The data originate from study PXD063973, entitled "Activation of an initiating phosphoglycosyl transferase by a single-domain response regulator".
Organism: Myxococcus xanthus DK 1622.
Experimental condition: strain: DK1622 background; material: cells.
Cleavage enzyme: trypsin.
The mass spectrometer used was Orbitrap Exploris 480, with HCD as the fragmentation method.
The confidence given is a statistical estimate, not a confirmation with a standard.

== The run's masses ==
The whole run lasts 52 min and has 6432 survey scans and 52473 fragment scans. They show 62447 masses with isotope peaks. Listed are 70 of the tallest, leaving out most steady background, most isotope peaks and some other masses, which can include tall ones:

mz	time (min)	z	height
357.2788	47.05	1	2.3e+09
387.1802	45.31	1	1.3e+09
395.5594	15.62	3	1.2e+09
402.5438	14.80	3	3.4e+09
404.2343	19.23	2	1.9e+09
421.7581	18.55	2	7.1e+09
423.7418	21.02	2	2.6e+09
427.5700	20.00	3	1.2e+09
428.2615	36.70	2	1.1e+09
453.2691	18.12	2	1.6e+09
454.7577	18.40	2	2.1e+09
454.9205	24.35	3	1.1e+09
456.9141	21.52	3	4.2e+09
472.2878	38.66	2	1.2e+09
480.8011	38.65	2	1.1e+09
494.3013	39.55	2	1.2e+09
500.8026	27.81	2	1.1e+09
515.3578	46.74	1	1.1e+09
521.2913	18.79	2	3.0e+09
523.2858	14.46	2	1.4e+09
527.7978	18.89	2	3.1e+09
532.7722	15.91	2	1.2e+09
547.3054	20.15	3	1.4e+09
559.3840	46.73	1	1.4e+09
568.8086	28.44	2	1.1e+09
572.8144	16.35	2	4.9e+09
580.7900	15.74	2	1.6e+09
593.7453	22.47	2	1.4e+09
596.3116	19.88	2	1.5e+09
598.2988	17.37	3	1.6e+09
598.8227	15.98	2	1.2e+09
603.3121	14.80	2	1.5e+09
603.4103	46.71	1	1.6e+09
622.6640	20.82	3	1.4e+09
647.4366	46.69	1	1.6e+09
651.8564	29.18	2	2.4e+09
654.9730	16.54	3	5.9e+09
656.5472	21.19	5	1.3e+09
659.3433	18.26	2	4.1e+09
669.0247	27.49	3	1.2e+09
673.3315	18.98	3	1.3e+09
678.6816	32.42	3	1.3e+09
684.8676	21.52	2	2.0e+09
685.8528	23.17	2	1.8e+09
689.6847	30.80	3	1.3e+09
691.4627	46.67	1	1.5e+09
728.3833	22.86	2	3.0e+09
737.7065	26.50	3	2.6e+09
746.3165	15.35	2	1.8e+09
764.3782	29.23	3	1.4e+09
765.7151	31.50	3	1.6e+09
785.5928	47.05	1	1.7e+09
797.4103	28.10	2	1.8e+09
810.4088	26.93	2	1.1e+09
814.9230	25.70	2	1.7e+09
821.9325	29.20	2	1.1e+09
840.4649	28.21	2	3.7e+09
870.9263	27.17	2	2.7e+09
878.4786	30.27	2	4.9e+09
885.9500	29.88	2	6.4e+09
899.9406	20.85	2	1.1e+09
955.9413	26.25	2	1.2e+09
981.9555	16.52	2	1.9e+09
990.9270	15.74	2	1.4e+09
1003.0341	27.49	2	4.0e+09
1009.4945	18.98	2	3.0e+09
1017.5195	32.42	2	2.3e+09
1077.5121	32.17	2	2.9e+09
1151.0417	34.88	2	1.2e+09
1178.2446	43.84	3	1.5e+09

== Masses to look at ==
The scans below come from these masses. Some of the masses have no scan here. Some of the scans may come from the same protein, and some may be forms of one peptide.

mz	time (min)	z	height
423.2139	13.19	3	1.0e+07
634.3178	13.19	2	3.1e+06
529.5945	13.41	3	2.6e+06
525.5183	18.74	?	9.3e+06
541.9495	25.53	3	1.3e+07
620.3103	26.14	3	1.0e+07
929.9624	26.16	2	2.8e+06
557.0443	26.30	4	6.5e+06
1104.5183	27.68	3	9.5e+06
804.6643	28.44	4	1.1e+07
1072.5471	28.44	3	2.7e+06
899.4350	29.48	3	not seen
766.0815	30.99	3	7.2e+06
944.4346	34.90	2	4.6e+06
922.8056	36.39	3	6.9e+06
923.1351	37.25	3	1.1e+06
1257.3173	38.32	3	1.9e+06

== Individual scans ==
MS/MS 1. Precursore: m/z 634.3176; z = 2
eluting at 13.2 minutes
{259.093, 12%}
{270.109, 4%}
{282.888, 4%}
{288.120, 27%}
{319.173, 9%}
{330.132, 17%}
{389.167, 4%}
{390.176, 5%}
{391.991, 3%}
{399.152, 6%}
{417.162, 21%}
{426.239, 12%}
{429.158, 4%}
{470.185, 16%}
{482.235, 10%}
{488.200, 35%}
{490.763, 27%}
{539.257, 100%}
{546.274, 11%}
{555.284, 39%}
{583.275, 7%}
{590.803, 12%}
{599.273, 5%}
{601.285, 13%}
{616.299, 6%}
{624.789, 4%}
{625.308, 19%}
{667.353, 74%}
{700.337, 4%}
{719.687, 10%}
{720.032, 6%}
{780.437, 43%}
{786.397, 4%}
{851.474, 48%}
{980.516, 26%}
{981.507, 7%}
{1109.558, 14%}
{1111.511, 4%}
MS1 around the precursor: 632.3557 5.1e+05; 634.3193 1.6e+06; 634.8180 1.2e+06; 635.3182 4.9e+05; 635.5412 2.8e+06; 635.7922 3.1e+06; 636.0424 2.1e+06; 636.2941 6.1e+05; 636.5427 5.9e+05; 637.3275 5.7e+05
Leading candidate: SAEEALKGYSGR, probability 99%
From: Bifunctional protein GlmU (glmU, Q1DCI1)
Fragment assignments: 539.257 -> y5, 667.353 -> y6, 851.474 -> y8, 780.437 -> y7, 555.284 -> y10++, 488.200 -> b5, 490.763 -> y9++, 288.120 -> b3, 980.516 -> y9, 417.162 -> b4, 625.308 -> prec-H2O++, 330.132 -> int. AEE, 470.185 -> b5-H2O, 1109.558 -> y10, 601.285 -> b6, 259.093 -> int. EE, 590.803 -> y11++, 426.239 -> y8++, 546.274 -> y10-H2O++, 482.235 -> y4, 319.173 -> y3, 583.275 -> b6-H2O, 399.152 -> b4-H2O, 786.397 -> b8, 389.167 -> a4, 270.109 -> b3-H2O

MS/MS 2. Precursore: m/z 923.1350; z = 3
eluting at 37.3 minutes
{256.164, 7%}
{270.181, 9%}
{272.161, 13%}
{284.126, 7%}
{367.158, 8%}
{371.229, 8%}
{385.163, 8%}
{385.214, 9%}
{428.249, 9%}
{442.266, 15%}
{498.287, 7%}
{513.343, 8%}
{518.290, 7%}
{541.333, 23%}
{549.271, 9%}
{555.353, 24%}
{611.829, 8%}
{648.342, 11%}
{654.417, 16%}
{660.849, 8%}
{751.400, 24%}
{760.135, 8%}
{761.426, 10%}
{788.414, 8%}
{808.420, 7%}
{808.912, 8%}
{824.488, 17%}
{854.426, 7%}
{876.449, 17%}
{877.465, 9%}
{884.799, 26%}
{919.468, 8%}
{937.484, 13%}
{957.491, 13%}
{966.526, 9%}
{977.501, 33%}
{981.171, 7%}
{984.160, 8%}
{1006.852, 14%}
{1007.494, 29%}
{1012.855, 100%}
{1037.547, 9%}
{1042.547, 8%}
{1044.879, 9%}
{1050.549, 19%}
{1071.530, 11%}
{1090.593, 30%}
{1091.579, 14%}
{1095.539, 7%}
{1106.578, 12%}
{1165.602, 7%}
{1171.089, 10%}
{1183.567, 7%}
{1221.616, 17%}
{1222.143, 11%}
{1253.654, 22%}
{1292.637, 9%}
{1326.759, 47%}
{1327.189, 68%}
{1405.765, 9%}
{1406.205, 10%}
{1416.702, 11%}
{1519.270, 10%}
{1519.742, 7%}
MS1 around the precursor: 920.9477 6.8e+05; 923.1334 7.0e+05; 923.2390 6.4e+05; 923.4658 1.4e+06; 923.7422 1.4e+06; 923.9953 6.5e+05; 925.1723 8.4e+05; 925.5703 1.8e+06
Leading candidate: ALAEIKPQN[Deamidated]AQGEYYLTDLVEMAAK, probability 90% or ALAEIKPQ[Deamidated]NAQGEYYLTDLVEMAAK, probability 10%
Too few site-determining ions to place the modification firmly.
From: Bifunctional protein GlmU (glmU, Q1DCI1)
Fragment assignments under the best match: 977.501 -> y9, 1090.593 -> y10, 1253.654 -> y11, 876.449 -> y8, 442.266 -> int. AEIK, 272.161 -> y3-NH3, 937.484 -> b17-H2O++, 648.342 -> y6, 1416.702 -> y12, 761.426 -> y7, 966.526 -> b9, 385.214 -> b4, 549.271 -> y5, 1037.547 -> b10, 371.229 -> int. EIK, 611.829 -> b12++, 498.287 -> b5, 256.164 -> b3, 1183.567 -> y21-NH3++, 1165.602 -> b11

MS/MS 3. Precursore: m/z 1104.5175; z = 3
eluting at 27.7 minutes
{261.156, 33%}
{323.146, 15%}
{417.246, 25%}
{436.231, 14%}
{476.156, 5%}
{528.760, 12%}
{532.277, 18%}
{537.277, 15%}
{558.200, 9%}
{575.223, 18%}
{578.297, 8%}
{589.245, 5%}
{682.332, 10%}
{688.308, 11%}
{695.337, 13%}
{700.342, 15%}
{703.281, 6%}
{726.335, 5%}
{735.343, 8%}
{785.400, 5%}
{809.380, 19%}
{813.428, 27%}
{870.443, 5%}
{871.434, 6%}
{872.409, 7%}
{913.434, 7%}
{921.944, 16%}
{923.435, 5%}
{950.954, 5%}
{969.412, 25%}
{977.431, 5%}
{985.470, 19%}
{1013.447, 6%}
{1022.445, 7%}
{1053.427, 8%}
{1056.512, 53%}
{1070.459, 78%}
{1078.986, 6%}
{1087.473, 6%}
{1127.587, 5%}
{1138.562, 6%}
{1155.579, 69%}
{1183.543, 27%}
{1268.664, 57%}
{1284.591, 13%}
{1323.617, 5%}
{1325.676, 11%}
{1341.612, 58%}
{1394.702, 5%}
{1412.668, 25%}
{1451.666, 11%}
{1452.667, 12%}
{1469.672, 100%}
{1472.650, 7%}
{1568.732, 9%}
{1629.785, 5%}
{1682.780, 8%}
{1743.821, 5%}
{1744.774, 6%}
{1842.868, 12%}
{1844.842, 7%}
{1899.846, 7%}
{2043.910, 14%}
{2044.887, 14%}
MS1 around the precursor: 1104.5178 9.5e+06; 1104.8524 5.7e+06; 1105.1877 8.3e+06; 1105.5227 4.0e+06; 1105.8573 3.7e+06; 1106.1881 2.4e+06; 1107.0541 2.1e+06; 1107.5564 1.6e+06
Leading candidate: ANHLTYLGDAVIGSGC[Carbamidomethyl]NVGAGTITC[Carbamidomethyl]NYDGVNK, probability 99%
From: Bifunctional protein GlmU (glmU, Q1DCI1)
Fragment assignments: 1469.672 -> y14, 1070.459 -> y9, 1155.579 -> b11, 1341.612 -> y12, 1268.664 -> b12, 1056.512 -> b10, 261.156 -> y2, 813.428 -> b7, 1183.543 -> y10, 417.246 -> y4, 969.412 -> y8, 985.470 -> b9, 809.380 -> y7, 532.277 -> y5, 921.944 -> b18++, 323.146 -> b3, 537.277 -> b5, 700.342 -> b6, 2043.910 -> y20, 436.231 -> b4, 695.337 -> y6, 1284.591 -> y11, 1842.868 -> b18, 528.760 -> b10++, 1452.667 -> y14-H2O iso1, 1451.666 -> y14-H2O, 1325.676 -> b13, 682.332 -> b6-H2O, 1568.732 -> y15, 735.343 -> y14++, 1682.780 -> y16, 1053.427 -> y9-NH3, 578.297 -> b11++, 1899.846 -> y18, 1022.445 -> y20++, 913.434 -> b18-NH3++, 872.409 -> b17++, 1078.986 -> y21++, 1013.447 -> y20-H2O++, 1138.562 -> b11-NH3, 870.443 -> b8, 726.335 -> y14-H2O++, 1394.702 -> b14-H2O, 1127.587 -> a11, 1629.785 -> b16, 1743.821 -> b17

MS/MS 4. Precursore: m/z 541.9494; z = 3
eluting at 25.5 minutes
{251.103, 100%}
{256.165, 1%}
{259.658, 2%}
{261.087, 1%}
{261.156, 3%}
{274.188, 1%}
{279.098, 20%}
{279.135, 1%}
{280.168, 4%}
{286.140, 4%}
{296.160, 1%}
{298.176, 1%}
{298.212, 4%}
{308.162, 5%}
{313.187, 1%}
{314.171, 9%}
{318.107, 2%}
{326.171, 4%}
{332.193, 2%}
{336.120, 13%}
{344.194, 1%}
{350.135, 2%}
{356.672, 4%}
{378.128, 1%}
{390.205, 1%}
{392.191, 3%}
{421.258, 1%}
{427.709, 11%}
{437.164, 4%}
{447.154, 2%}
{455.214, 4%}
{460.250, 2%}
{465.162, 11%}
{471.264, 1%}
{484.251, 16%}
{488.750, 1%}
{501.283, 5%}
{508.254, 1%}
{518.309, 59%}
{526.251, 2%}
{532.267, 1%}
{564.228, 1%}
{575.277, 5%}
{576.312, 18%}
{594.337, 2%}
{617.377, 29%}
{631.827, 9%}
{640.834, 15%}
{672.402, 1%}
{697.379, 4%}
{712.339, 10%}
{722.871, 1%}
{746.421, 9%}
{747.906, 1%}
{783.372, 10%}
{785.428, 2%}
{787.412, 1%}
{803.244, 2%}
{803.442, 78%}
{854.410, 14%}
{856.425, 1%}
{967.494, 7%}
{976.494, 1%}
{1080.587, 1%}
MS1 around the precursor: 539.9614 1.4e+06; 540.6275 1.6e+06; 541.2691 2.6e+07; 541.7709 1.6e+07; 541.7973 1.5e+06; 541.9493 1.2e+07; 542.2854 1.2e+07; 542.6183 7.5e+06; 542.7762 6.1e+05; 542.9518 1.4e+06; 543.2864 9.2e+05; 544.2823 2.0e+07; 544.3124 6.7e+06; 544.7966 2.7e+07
Leading candidate: ETLEALLAAHDQAGGK, probability 99%
From: Bifunctional protein GlmU (glmU, Q1DCI1)
Fragment assignments: 576.312 -> y12++, 484.251 -> y10++, 640.834 -> y13++, 854.410 -> y9, 427.709 -> y9++, 783.372 -> y8, 712.339 -> y7, 631.827 -> y13-H2O++, 314.171 -> int. LEA, 967.494 -> y10, 575.277 -> y6, 697.379 -> y14++, 455.214 -> b4-H2O, 356.672 -> y7++, 326.171 -> b3-H2O, 298.212 -> int. ALL, 392.191 -> y8++, 261.156 -> y3, 526.251 -> b5-H2O, 332.193 -> y4, 460.250 -> y5, 279.135 -> y6-H2O++, 256.165 -> int. LAA, 747.906 -> y15++, 296.160 -> int. LEA-H2O, 1080.587 -> y11
Probable second peptide in the scan: DYGEVPFVR (2+), giving 274.188 -> y2, 279.098 -> b2, 336.120 -> b3, 421.258 -> y3, 465.162 -> b4, 518.309 -> y4, 564.228 -> b5, 617.377 -> y5, 746.421 -> y6, 803.442 -> y7

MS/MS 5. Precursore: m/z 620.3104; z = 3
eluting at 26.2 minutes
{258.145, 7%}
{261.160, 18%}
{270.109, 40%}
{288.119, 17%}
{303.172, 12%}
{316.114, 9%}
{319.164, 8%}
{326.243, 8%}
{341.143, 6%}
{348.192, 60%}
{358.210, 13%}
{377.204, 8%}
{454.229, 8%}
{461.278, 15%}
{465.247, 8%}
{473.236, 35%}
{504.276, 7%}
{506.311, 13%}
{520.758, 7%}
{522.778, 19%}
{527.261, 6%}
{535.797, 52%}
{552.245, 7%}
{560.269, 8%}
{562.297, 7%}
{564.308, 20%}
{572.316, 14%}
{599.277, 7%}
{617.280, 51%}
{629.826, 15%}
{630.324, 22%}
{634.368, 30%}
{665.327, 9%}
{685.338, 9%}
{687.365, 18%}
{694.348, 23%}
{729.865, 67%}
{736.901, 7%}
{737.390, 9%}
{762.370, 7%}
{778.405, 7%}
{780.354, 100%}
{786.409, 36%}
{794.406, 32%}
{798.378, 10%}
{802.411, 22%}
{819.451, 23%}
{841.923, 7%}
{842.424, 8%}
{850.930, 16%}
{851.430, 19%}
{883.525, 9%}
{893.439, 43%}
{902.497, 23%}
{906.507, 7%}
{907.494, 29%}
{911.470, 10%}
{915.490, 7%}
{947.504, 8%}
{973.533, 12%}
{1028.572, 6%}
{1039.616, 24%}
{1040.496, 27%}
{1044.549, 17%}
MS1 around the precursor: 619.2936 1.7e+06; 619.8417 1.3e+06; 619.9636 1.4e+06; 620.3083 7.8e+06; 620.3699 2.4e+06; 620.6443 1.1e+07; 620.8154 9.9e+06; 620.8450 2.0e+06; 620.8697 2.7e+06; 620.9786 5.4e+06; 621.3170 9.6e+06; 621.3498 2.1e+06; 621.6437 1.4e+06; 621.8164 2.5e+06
Leading candidate: GTELAEDVHLGNFVETK, probability 99%
From: Bifunctional protein GlmU (glmU, Q1DCI1)
Fragment assignments: 729.865 -> y13++, 270.109 -> b3-H2O, 786.409 -> y14++, 794.406 -> y7, 907.494 -> y8, 694.348 -> y12++, 630.324 -> y11++ iso1, 851.430 -> y15++ iso1, 522.778 -> y9++, 1044.549 -> y9, 288.119 -> b3, 850.930 -> y15++, 629.826 -> y11++, 572.316 -> y10++, 303.172 -> y5-H2O++, 685.338 -> y12-H2O++, 316.114 -> int. AED, 737.390 -> y6, 377.204 -> y3, 842.424 -> y15-NH3++, 465.247 -> int. DVHL, 454.229 -> b5-H2O, 841.923 -> y15-H2O++

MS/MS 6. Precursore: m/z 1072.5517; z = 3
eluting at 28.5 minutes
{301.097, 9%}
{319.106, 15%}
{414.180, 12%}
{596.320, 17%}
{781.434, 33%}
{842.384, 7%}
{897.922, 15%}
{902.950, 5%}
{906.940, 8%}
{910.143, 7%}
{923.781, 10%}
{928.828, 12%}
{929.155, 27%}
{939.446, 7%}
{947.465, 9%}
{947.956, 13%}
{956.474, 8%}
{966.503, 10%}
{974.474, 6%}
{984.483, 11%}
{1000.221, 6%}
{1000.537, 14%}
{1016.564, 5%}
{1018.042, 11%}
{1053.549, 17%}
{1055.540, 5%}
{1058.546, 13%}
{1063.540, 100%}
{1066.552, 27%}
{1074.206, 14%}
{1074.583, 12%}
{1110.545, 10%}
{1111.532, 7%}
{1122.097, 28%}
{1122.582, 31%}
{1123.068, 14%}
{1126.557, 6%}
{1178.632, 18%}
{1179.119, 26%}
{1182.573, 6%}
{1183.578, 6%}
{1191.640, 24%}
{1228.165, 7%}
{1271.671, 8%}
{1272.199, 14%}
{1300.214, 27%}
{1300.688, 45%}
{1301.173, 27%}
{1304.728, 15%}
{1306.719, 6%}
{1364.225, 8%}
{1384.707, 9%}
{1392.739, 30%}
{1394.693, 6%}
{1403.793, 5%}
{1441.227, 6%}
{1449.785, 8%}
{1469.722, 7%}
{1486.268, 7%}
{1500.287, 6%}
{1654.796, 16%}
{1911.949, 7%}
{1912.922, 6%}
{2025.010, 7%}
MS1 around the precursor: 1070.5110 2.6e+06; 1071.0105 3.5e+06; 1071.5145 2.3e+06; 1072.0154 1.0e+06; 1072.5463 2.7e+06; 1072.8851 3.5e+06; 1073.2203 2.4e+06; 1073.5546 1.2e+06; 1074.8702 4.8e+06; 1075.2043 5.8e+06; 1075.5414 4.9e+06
Leading candidate: GC[Carbamidomethyl]TIGQGSVLHASTVADGTVIKPYSVLEEAR, probability 99%
From: Bifunctional protein GlmU (glmU, Q1DCI1)
Fragment assignments: 1063.540 -> y9, 781.434 -> y14++, 1392.739 -> y27++, 1122.097 -> y21++, 1066.552 -> prec-H2O+++, 1300.214 -> y25++, 1191.640 -> y10, 1178.632 -> y22++, 1053.549 -> y20++, 596.320 -> y10++, 1654.796 -> b17, 897.922 -> b19-H2O++, 319.106 -> b3, 1304.728 -> y11, 947.956 -> b20-NH3++, 414.180 -> b4-H2O, 1018.042 -> y19++, 966.503 -> y8, 1110.545 -> b11, 947.465 -> b20-H2O++, 301.097 -> b3-H2O, 1271.671 -> y24++, 1364.225 -> y26++, 956.474 -> b20++, 906.940 -> b19++, 2025.010 -> b21, 1911.949 -> b20, 1228.165 -> y23++, 842.384 -> b9-H2O, 1403.793 -> y12

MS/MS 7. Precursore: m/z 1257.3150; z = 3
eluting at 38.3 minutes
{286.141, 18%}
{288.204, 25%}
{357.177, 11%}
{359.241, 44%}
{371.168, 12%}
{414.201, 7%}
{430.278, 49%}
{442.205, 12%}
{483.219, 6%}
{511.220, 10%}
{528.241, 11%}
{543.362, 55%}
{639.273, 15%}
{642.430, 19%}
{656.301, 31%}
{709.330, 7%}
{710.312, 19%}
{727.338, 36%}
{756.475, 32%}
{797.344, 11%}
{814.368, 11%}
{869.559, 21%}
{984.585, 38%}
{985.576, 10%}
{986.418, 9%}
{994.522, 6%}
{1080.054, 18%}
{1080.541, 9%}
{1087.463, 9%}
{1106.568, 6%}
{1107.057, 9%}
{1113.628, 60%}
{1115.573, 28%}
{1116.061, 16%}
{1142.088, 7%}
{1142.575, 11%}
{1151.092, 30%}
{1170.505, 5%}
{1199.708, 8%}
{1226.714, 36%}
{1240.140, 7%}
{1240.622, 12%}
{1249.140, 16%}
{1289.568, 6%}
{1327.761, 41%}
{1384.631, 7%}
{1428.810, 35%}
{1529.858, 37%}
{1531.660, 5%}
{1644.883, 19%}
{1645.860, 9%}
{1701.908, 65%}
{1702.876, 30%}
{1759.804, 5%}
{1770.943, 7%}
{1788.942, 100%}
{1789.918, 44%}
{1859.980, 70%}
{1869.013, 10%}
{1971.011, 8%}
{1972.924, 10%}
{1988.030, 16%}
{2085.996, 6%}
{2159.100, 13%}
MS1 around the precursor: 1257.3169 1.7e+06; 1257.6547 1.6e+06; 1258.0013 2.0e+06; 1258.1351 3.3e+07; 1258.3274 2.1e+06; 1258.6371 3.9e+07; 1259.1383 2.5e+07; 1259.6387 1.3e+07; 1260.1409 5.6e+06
Leading candidate: AGVSLQDPATAYIEEGVTVGPDTEIGPSVTLAAGTVVGK, probability 60% or LLFTC[Carbamidomethyl]C[Carbamidomethyl]HPALSPEAQVALALRC[Carbamidomethyl]LC[Carbamidomethyl]GLTTEQIAR, probability 10%
More than one peptide fits the precursor and some of the fragments.
From: Bifunctional protein GlmU (glmU, Q1DCI1), if the peptide is right
Fragment assignments under the best match: 1869.013 -> y20, 1199.708 -> y13
Probable second peptide in the scan: DVAAGNQASGDTTTLEDLNVLAALR (2+), giving 286.141 -> b3, 288.204 -> y2, 357.177 -> b4, 359.241 -> y3, 414.201 -> b5, 430.278 -> y4, 528.241 -> b6, 543.362 -> y5, 642.430 -> y6, 656.301 -> b7, 727.338 -> b8, 756.475 -> y7, 814.368 -> b9, 869.559 -> y8, 984.585 -> y9, 986.418 -> b11, 1087.463 -> b12, 1113.628 -> y10, 1226.714 -> y11, 1289.568 -> b14, 1327.761 -> y12, 1428.810 -> y13, 1529.858 -> y14, 1644.883 -> y15, 1701.908 -> y16, 1759.804 -> b18, 1788.942 -> y17, 1859.980 -> y18, 1988.030 -> y19, 2085.996 -> b21, 2159.100 -> y21

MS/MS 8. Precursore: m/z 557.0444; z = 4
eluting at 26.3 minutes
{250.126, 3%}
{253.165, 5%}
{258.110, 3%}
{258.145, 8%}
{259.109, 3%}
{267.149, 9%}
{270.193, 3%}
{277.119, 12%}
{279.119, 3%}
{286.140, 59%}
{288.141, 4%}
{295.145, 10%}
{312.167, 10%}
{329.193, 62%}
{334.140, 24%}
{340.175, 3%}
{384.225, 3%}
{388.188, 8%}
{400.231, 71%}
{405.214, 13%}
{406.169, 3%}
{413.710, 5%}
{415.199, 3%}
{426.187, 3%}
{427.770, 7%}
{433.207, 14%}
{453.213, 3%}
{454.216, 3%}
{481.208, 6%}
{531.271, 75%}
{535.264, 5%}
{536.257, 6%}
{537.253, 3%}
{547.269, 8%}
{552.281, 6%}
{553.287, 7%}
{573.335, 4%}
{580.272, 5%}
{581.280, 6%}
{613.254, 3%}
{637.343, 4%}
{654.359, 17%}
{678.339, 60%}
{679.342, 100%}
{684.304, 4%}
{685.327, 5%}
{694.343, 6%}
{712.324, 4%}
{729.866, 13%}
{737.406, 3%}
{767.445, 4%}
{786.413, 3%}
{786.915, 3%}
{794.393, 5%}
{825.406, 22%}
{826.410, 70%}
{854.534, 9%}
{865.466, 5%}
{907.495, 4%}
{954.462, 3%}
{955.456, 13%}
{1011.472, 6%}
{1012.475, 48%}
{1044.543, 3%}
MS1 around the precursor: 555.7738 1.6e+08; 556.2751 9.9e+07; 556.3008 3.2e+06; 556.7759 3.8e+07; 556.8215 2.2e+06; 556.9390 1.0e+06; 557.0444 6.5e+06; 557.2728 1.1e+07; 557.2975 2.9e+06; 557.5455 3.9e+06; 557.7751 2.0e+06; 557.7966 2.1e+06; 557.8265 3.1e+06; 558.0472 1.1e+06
Relative to scan 5, this peptide measures about 366.24 Da heavier. Shared peaks include that scan's y7, y8, y9, y12++, y13++ and y14++. Shifted by that mass: that scan's b3 to 654.359 (b6 here).
Leading candidate: LRPGTELAEDVHLGNFVETK, probability 90%
From: Bifunctional protein GlmU (glmU, Q1DCI1)
Fragment assignments: 654.359 -> b6, 729.866 -> y13++, 694.343 -> y12++, 253.165 -> b2-NH3, 794.393 -> y7, 907.495 -> y8, 637.343 -> b6-NH3, 767.445 -> b7, 786.915 -> y14++ iso1, 270.193 -> b2, 786.413 -> y14++, 384.225 -> b7++, 1044.543 -> y9
Probable second peptide in the scan: VGEFFMAPGR (2+), giving 286.140 -> b3, 329.193 -> y3, 400.231 -> y4, 433.207 -> b4, 531.271 -> y5, 678.339 -> y6, 825.406 -> y7, 1011.472 -> y9

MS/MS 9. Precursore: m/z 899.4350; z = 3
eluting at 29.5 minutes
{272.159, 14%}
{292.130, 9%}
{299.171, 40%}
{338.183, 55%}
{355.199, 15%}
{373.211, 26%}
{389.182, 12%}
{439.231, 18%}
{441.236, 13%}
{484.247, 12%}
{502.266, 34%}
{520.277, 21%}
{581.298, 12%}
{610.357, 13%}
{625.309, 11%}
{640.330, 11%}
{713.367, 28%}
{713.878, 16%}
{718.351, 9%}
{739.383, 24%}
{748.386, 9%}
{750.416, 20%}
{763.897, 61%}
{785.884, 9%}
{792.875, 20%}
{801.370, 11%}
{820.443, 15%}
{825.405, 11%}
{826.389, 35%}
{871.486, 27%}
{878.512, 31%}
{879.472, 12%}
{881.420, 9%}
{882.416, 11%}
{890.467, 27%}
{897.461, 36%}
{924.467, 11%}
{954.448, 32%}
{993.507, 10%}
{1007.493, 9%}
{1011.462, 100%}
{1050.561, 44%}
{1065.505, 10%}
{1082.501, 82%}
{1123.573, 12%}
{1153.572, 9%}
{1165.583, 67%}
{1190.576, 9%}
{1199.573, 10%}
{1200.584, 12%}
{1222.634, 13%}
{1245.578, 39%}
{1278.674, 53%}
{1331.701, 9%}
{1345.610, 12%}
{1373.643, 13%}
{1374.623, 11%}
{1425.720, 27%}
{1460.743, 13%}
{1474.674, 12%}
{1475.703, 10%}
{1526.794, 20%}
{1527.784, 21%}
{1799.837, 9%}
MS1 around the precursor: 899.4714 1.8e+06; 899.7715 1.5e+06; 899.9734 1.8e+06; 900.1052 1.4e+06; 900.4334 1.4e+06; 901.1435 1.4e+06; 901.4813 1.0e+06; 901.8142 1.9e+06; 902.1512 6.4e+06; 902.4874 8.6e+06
Leading candidate: AQVPTLEGTPEVTQYAGGASNWTYR, probability 99%
From: Phosphotransferase enzyme family protein (MXAN_5897, Q1CZY9)
Fragment assignments: 1011.462 -> y9, 1082.501 -> y10, 338.183 -> y2, 299.171 -> b3, 1245.578 -> y11, 897.461 -> b9, 826.389 -> y6, 954.448 -> y8, 439.231 -> y3, 1373.643 -> y12, 441.236 -> int. PTLE, 610.357 -> b6, 1222.634 -> b12, 1474.674 -> y13, 1123.573 -> b11, 625.309 -> y4, 1199.573 -> y22++, 292.130 -> int. YAG, 1190.576 -> y22-H2O++, 1799.837 -> y16
Probable second peptide in the scan: SAITFIDGDKGILEYR (2+), giving 272.159 -> b3, 373.211 -> b4, 520.277 -> b5, 748.386 -> b7, 750.416 -> y6, 878.512 -> y7, 1050.561 -> y9, 1165.583 -> y10, 1278.674 -> y11, 1526.794 -> y13

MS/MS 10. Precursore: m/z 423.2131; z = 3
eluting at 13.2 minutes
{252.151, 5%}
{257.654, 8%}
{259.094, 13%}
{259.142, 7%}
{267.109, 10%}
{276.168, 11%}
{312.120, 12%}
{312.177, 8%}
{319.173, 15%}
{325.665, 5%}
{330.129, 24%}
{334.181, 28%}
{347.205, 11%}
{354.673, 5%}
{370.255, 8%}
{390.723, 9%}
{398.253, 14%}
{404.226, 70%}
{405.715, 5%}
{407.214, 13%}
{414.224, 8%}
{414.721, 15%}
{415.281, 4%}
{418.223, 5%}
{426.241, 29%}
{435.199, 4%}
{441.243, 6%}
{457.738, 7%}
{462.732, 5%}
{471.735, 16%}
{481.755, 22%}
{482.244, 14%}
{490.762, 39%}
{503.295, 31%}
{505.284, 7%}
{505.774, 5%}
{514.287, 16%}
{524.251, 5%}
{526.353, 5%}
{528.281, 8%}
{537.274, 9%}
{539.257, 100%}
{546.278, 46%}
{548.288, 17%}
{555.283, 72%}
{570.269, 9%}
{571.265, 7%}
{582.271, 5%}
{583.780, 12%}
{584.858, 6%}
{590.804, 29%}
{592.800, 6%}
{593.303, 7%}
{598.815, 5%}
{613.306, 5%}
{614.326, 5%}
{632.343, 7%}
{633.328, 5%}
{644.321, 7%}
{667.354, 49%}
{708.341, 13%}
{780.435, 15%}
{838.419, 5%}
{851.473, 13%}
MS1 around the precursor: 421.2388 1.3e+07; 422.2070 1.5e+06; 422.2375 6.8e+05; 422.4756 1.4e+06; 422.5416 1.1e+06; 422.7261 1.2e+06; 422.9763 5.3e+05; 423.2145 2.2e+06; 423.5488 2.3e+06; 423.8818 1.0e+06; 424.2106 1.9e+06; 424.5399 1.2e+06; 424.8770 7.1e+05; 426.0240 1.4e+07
The same neutral mass as scan 1, at another charge and at about the same time. The peaks in common include that scan's y5, y6, y7, y8, y8++, y9++, y10++ and y11++.
Leading candidate: SAEEALKGYSGR, probability 99%
From: Bifunctional protein GlmU (glmU, Q1DCI1)
Fragment assignments: 539.257 -> y5, 555.283 -> y10++, 667.354 -> y6, 546.278 -> y10-H2O++, 490.762 -> y9++, 590.804 -> y11++, 426.241 -> y8++, 334.181 -> y6++, 330.129 -> int. AEE, 481.755 -> y9-H2O++, 319.173 -> y3, 780.435 -> y7, 851.473 -> y8, 259.094 -> int. EE, 312.120 -> int. AEE-H2O, 390.723 -> y7++, 325.665 -> y6-NH3++
Probable second peptide in the scan: RQLKDGDELEVGATR (4+), giving 276.168 -> y2, 347.205 -> y3, 398.253 -> b3, 404.226 -> y4, 503.295 -> y5

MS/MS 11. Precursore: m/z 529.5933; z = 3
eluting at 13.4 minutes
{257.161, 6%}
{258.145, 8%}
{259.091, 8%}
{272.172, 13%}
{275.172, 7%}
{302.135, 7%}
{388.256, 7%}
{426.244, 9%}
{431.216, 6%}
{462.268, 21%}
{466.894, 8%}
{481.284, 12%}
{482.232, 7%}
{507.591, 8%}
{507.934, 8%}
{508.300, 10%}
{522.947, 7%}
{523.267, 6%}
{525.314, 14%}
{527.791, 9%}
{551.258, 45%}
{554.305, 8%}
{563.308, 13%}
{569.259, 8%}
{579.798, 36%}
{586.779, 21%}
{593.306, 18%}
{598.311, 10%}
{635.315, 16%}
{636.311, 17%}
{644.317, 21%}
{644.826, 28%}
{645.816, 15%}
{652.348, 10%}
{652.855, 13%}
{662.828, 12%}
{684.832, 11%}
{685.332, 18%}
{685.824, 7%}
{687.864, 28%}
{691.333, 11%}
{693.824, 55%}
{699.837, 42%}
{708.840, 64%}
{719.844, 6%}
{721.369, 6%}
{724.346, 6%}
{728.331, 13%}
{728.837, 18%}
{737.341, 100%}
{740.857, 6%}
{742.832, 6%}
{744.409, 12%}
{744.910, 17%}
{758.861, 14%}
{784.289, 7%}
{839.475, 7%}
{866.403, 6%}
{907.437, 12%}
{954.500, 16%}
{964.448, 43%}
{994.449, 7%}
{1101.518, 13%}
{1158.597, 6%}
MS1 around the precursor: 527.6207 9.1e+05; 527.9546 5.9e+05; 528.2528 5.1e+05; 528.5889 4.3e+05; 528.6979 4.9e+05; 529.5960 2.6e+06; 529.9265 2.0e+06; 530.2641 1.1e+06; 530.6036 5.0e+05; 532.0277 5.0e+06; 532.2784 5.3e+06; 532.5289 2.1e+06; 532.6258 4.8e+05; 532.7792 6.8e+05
Leading candidate: LSDVAHGGEQMSTVR, probability 99%
From: ABC transporter, permease protein (MXAN_4173, Q1D4S5)
Fragment assignments: 737.341 -> y14++, 693.824 -> y13++, 551.258 -> y10++, 964.448 -> y9, 462.268 -> y4, 586.779 -> y11++, 685.332 -> y13-H2O++ iso1, 728.837 -> y14-NH3++, 593.306 -> y5, 636.311 -> y12++, 728.331 -> y14-H2O++, 1101.518 -> y10, 907.437 -> y8, 684.832 -> y13-H2O++, 302.135 -> int. SDV, 994.449 -> b10, 866.403 -> b9, 721.369 -> y6, 257.161 -> y2-NH3

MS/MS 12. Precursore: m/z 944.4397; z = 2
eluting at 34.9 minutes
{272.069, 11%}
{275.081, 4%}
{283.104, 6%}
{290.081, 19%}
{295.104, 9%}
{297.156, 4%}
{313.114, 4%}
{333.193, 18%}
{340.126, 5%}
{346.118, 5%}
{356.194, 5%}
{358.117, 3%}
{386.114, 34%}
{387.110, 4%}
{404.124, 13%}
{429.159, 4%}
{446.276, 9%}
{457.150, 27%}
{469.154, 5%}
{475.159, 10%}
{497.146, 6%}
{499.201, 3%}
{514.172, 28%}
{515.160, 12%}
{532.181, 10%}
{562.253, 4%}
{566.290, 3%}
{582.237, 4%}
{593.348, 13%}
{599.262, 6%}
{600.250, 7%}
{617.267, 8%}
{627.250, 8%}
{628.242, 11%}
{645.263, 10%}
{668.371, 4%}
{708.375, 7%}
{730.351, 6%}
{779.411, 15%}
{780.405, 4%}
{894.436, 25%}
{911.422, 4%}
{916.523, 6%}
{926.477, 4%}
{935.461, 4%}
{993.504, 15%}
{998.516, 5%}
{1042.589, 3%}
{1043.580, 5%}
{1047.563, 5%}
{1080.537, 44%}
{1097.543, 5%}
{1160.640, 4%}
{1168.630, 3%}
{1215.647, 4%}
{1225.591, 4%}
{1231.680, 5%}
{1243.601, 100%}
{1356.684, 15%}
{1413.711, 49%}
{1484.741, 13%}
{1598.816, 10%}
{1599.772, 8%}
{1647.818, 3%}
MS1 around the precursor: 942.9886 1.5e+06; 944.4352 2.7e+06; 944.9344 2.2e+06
Leading candidate: EC[Carbamidomethyl]NAGIYSVDADFLWK, probability 90%
From: Bifunctional protein GlmU (glmU, Q1DCI1)
Fragment assignments: 1243.601 -> y10, 1413.711 -> y12, 1080.537 -> y9, 386.114 -> b3-H2O, 514.172 -> b5-H2O, 457.150 -> b4-H2O, 894.436 -> y7, 290.081 -> b2, 333.193 -> y2, 1356.684 -> y11, 779.411 -> y6, 993.504 -> y8, 404.124 -> b3, 1484.741 -> y13, 593.348 -> y4, 515.160 -> b5-NH3, 272.069 -> b2-H2O, 628.242 -> b6-NH3, 645.263 -> b6, 532.181 -> b5, 475.159 -> b4, 446.276 -> y3, 617.267 -> a6, 627.250 -> b6-H2O, 708.375 -> y5, 356.194 -> int. NAGI, 346.118 -> int. C[Carbamidomethyl]NA, 275.081 -> int. C[Carbamidomethyl]N, 1225.591 -> y10-H2O

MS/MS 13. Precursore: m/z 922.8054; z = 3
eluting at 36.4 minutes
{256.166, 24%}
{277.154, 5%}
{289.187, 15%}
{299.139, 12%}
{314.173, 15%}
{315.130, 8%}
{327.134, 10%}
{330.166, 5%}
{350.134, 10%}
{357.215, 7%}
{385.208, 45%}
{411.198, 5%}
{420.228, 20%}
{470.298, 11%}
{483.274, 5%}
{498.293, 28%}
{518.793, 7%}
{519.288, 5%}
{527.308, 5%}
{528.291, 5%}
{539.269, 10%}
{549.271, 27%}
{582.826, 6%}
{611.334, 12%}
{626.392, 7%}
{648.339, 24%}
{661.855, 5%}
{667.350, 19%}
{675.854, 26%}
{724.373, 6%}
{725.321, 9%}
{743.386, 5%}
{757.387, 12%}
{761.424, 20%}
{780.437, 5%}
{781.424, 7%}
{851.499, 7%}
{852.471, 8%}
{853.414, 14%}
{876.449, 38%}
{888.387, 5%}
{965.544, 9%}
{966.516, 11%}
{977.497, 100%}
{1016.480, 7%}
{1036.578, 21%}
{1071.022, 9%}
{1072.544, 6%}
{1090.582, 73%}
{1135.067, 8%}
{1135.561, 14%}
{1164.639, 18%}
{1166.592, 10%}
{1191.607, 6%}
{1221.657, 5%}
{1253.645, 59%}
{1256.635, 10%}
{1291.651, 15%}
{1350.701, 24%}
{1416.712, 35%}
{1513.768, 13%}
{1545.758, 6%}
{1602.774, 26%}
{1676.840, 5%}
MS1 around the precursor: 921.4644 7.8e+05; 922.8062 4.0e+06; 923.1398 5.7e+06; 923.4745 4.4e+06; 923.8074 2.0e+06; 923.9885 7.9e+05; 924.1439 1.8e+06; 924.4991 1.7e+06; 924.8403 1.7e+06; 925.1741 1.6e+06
Compared with scan 2, this peptide measures about 0.99 Da lighter. Shared peaks include that scan's y5, y6, y7, y8, y9, y10, y11 and y12. Shifted by that mass, divided by the ion's charge: scan 2's b9 to 965.544, b10 to 1036.578, b11 to 1164.639, b12++ to 611.334.
Leading candidate: ALAEIKPQNAQGEYYLTDLVEMAAK, probability 99%
From: Bifunctional protein GlmU (glmU, Q1DCI1)
Fragment assignments: 977.497 -> y9, 1090.582 -> y10, 1253.645 -> y11, 385.208 -> b4, 876.449 -> y8, 1416.712 -> y12, 498.293 -> b5, 549.271 -> y5, 675.854 -> b13++, 1602.774 -> y14, 256.166 -> b3, 648.339 -> y6, 1350.701 -> b13, 1036.578 -> b10, 420.228 -> y4, 761.424 -> y7, 1164.639 -> b11, 1291.651 -> y23++, 289.187 -> y3, 314.173 -> int. LAE, 1135.561 -> y20++ iso1, 1513.768 -> b14, 611.334 -> b12++, 299.139 -> int. YY-CO, 757.387 -> b14++, 470.298 -> a5, 350.134 -> int. GEY, 327.134 -> int. YY, 1071.022 -> y19++, 965.544 -> b9, 1135.067 -> y20++, 315.130 -> int. QGE, 357.215 -> a4, 626.392 -> b6, 518.793 -> b10++, 851.499 -> b8, 582.826 -> b11++, 1191.607 -> y21++, 1545.758 -> y13, 277.154 -> int. YL, 483.274 -> b9++, 1221.657 -> b12, 411.198 -> int. PQNA, 330.166 -> int. LTD, 1676.840 -> b15

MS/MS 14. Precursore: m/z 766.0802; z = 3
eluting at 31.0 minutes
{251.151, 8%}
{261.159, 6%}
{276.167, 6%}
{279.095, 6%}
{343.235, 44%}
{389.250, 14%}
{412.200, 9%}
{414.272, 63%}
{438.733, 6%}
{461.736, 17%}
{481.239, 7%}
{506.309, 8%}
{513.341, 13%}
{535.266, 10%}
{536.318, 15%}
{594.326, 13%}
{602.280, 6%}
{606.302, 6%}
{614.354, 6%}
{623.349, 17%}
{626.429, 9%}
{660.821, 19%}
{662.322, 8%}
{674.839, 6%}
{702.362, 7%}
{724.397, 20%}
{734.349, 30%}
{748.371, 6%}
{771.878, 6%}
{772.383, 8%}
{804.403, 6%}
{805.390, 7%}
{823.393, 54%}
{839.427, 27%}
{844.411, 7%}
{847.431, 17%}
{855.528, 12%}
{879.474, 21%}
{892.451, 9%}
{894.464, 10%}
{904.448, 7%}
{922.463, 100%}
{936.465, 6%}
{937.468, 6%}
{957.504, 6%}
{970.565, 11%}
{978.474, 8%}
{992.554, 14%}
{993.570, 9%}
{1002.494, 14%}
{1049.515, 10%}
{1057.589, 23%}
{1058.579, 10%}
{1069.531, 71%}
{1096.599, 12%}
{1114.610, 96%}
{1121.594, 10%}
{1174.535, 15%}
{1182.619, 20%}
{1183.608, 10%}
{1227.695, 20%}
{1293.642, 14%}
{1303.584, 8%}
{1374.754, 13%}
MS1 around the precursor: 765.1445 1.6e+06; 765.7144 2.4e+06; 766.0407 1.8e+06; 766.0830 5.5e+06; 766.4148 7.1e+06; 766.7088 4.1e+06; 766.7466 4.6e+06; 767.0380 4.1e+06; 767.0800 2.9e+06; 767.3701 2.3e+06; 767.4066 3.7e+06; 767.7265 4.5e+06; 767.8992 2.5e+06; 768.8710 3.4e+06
Leading candidate: HLTELGDGVFIGSDTQLVAPVK, probability 99%
From: Bifunctional protein GlmU (glmU, Q1DCI1)
Fragment assignments: 922.463 -> b9, 1114.610 -> y11, 1069.531 -> b10, 414.272 -> y4, 823.393 -> b8, 343.235 -> y3, 1057.589 -> y10, 1182.619 -> b11, 1227.695 -> y12, 461.736 -> b9++, 1374.754 -> y13, 594.326 -> b5, 513.341 -> y5, 1096.599 -> y11-H2O, 855.528 -> y8, 970.565 -> y9, 894.464 -> a9, 535.266 -> b10++, 892.451 -> b17++, 412.200 -> b8++, 626.429 -> y6, 772.383 -> b15++ iso1, 251.151 -> b2, 805.390 -> b8-H2O, 904.448 -> b9-H2O, 481.239 -> b4, 748.371 -> b7-H2O, 261.159 -> int. FI, 614.354 -> y12++, 771.878 -> b15++
Probable second peptide in the scan: AILAHPEFIEGDYDTSFLTR (3+), giving 276.167 -> y2, 389.250 -> y3, 506.309 -> b5, 536.318 -> y4, 623.349 -> y5, 724.397 -> y6, 839.427 -> y7, 879.474 -> b8, 992.554 -> b9, 1002.494 -> y8, 1121.594 -> b10, 1174.535 -> y10, 1293.642 -> b12, 1303.584 -> y11

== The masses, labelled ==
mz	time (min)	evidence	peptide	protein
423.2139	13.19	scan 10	SAEEALKGYSGR	glmU
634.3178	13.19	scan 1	SAEEALKGYSGR	glmU
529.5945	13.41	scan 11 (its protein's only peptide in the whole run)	LSDVAHGGEQMSTVR	ABC transporter, permease protein (Q1D4S5) (rests on one peptide)
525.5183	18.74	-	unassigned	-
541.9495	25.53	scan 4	ETLEALLAAHDQAGGK	glmU
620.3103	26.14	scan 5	GTELAEDVHLGNFVETK	glmU
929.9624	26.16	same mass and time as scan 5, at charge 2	GTELAEDVHLGNFVETK	glmU
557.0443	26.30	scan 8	LRPGTELAEDVHLGNFVETK	glmU
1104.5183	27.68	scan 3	ANHLTYLGDAVIGSGC[Carbamidomethyl]NVGAGTITC[Carbamidomethyl]NYDGVNK	glmU
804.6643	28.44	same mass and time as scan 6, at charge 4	GC[Carbamidomethyl]TIGQGSVLHASTVADGTVIKPYSVLEEAR	glmU
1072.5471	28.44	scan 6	GC[Carbamidomethyl]TIGQGSVLHASTVADGTVIKPYSVLEEAR	glmU
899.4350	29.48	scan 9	AQVPTLEGTPEVTQYAGGASNWTYR	Phosphotransferase enzyme family protein (Q1CZY9)
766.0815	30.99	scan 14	HLTELGDGVFIGSDTQLVAPVK	glmU
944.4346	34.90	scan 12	EC[Carbamidomethyl]NAGIYSVDADFLWK	glmU
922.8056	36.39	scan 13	ALAEIKPQNAQGEYYLTDLVEMAAK	glmU
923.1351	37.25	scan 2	ALAEIKPQN[Deamidated]AQGEYYLTDLVEMAAK (site uncertain)	glmU
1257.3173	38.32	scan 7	AGVSLQDPATAYIEEGVTVGPDTEIGPSVTLAAGTVVGK (uncertain)	glmU, if the peptide is right

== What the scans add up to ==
- Scans 1, 2, 3, 4, 5, 6, 8, 10, 12, 13 and 14: 9 peptides of Bifunctional protein GlmU (glmU, Q1DCI1). These scans cover residues 90-101, 115-130, 172-212, 292-322, 335-354 and 364-417 of its 466 residues. Scan 7 may belong here too.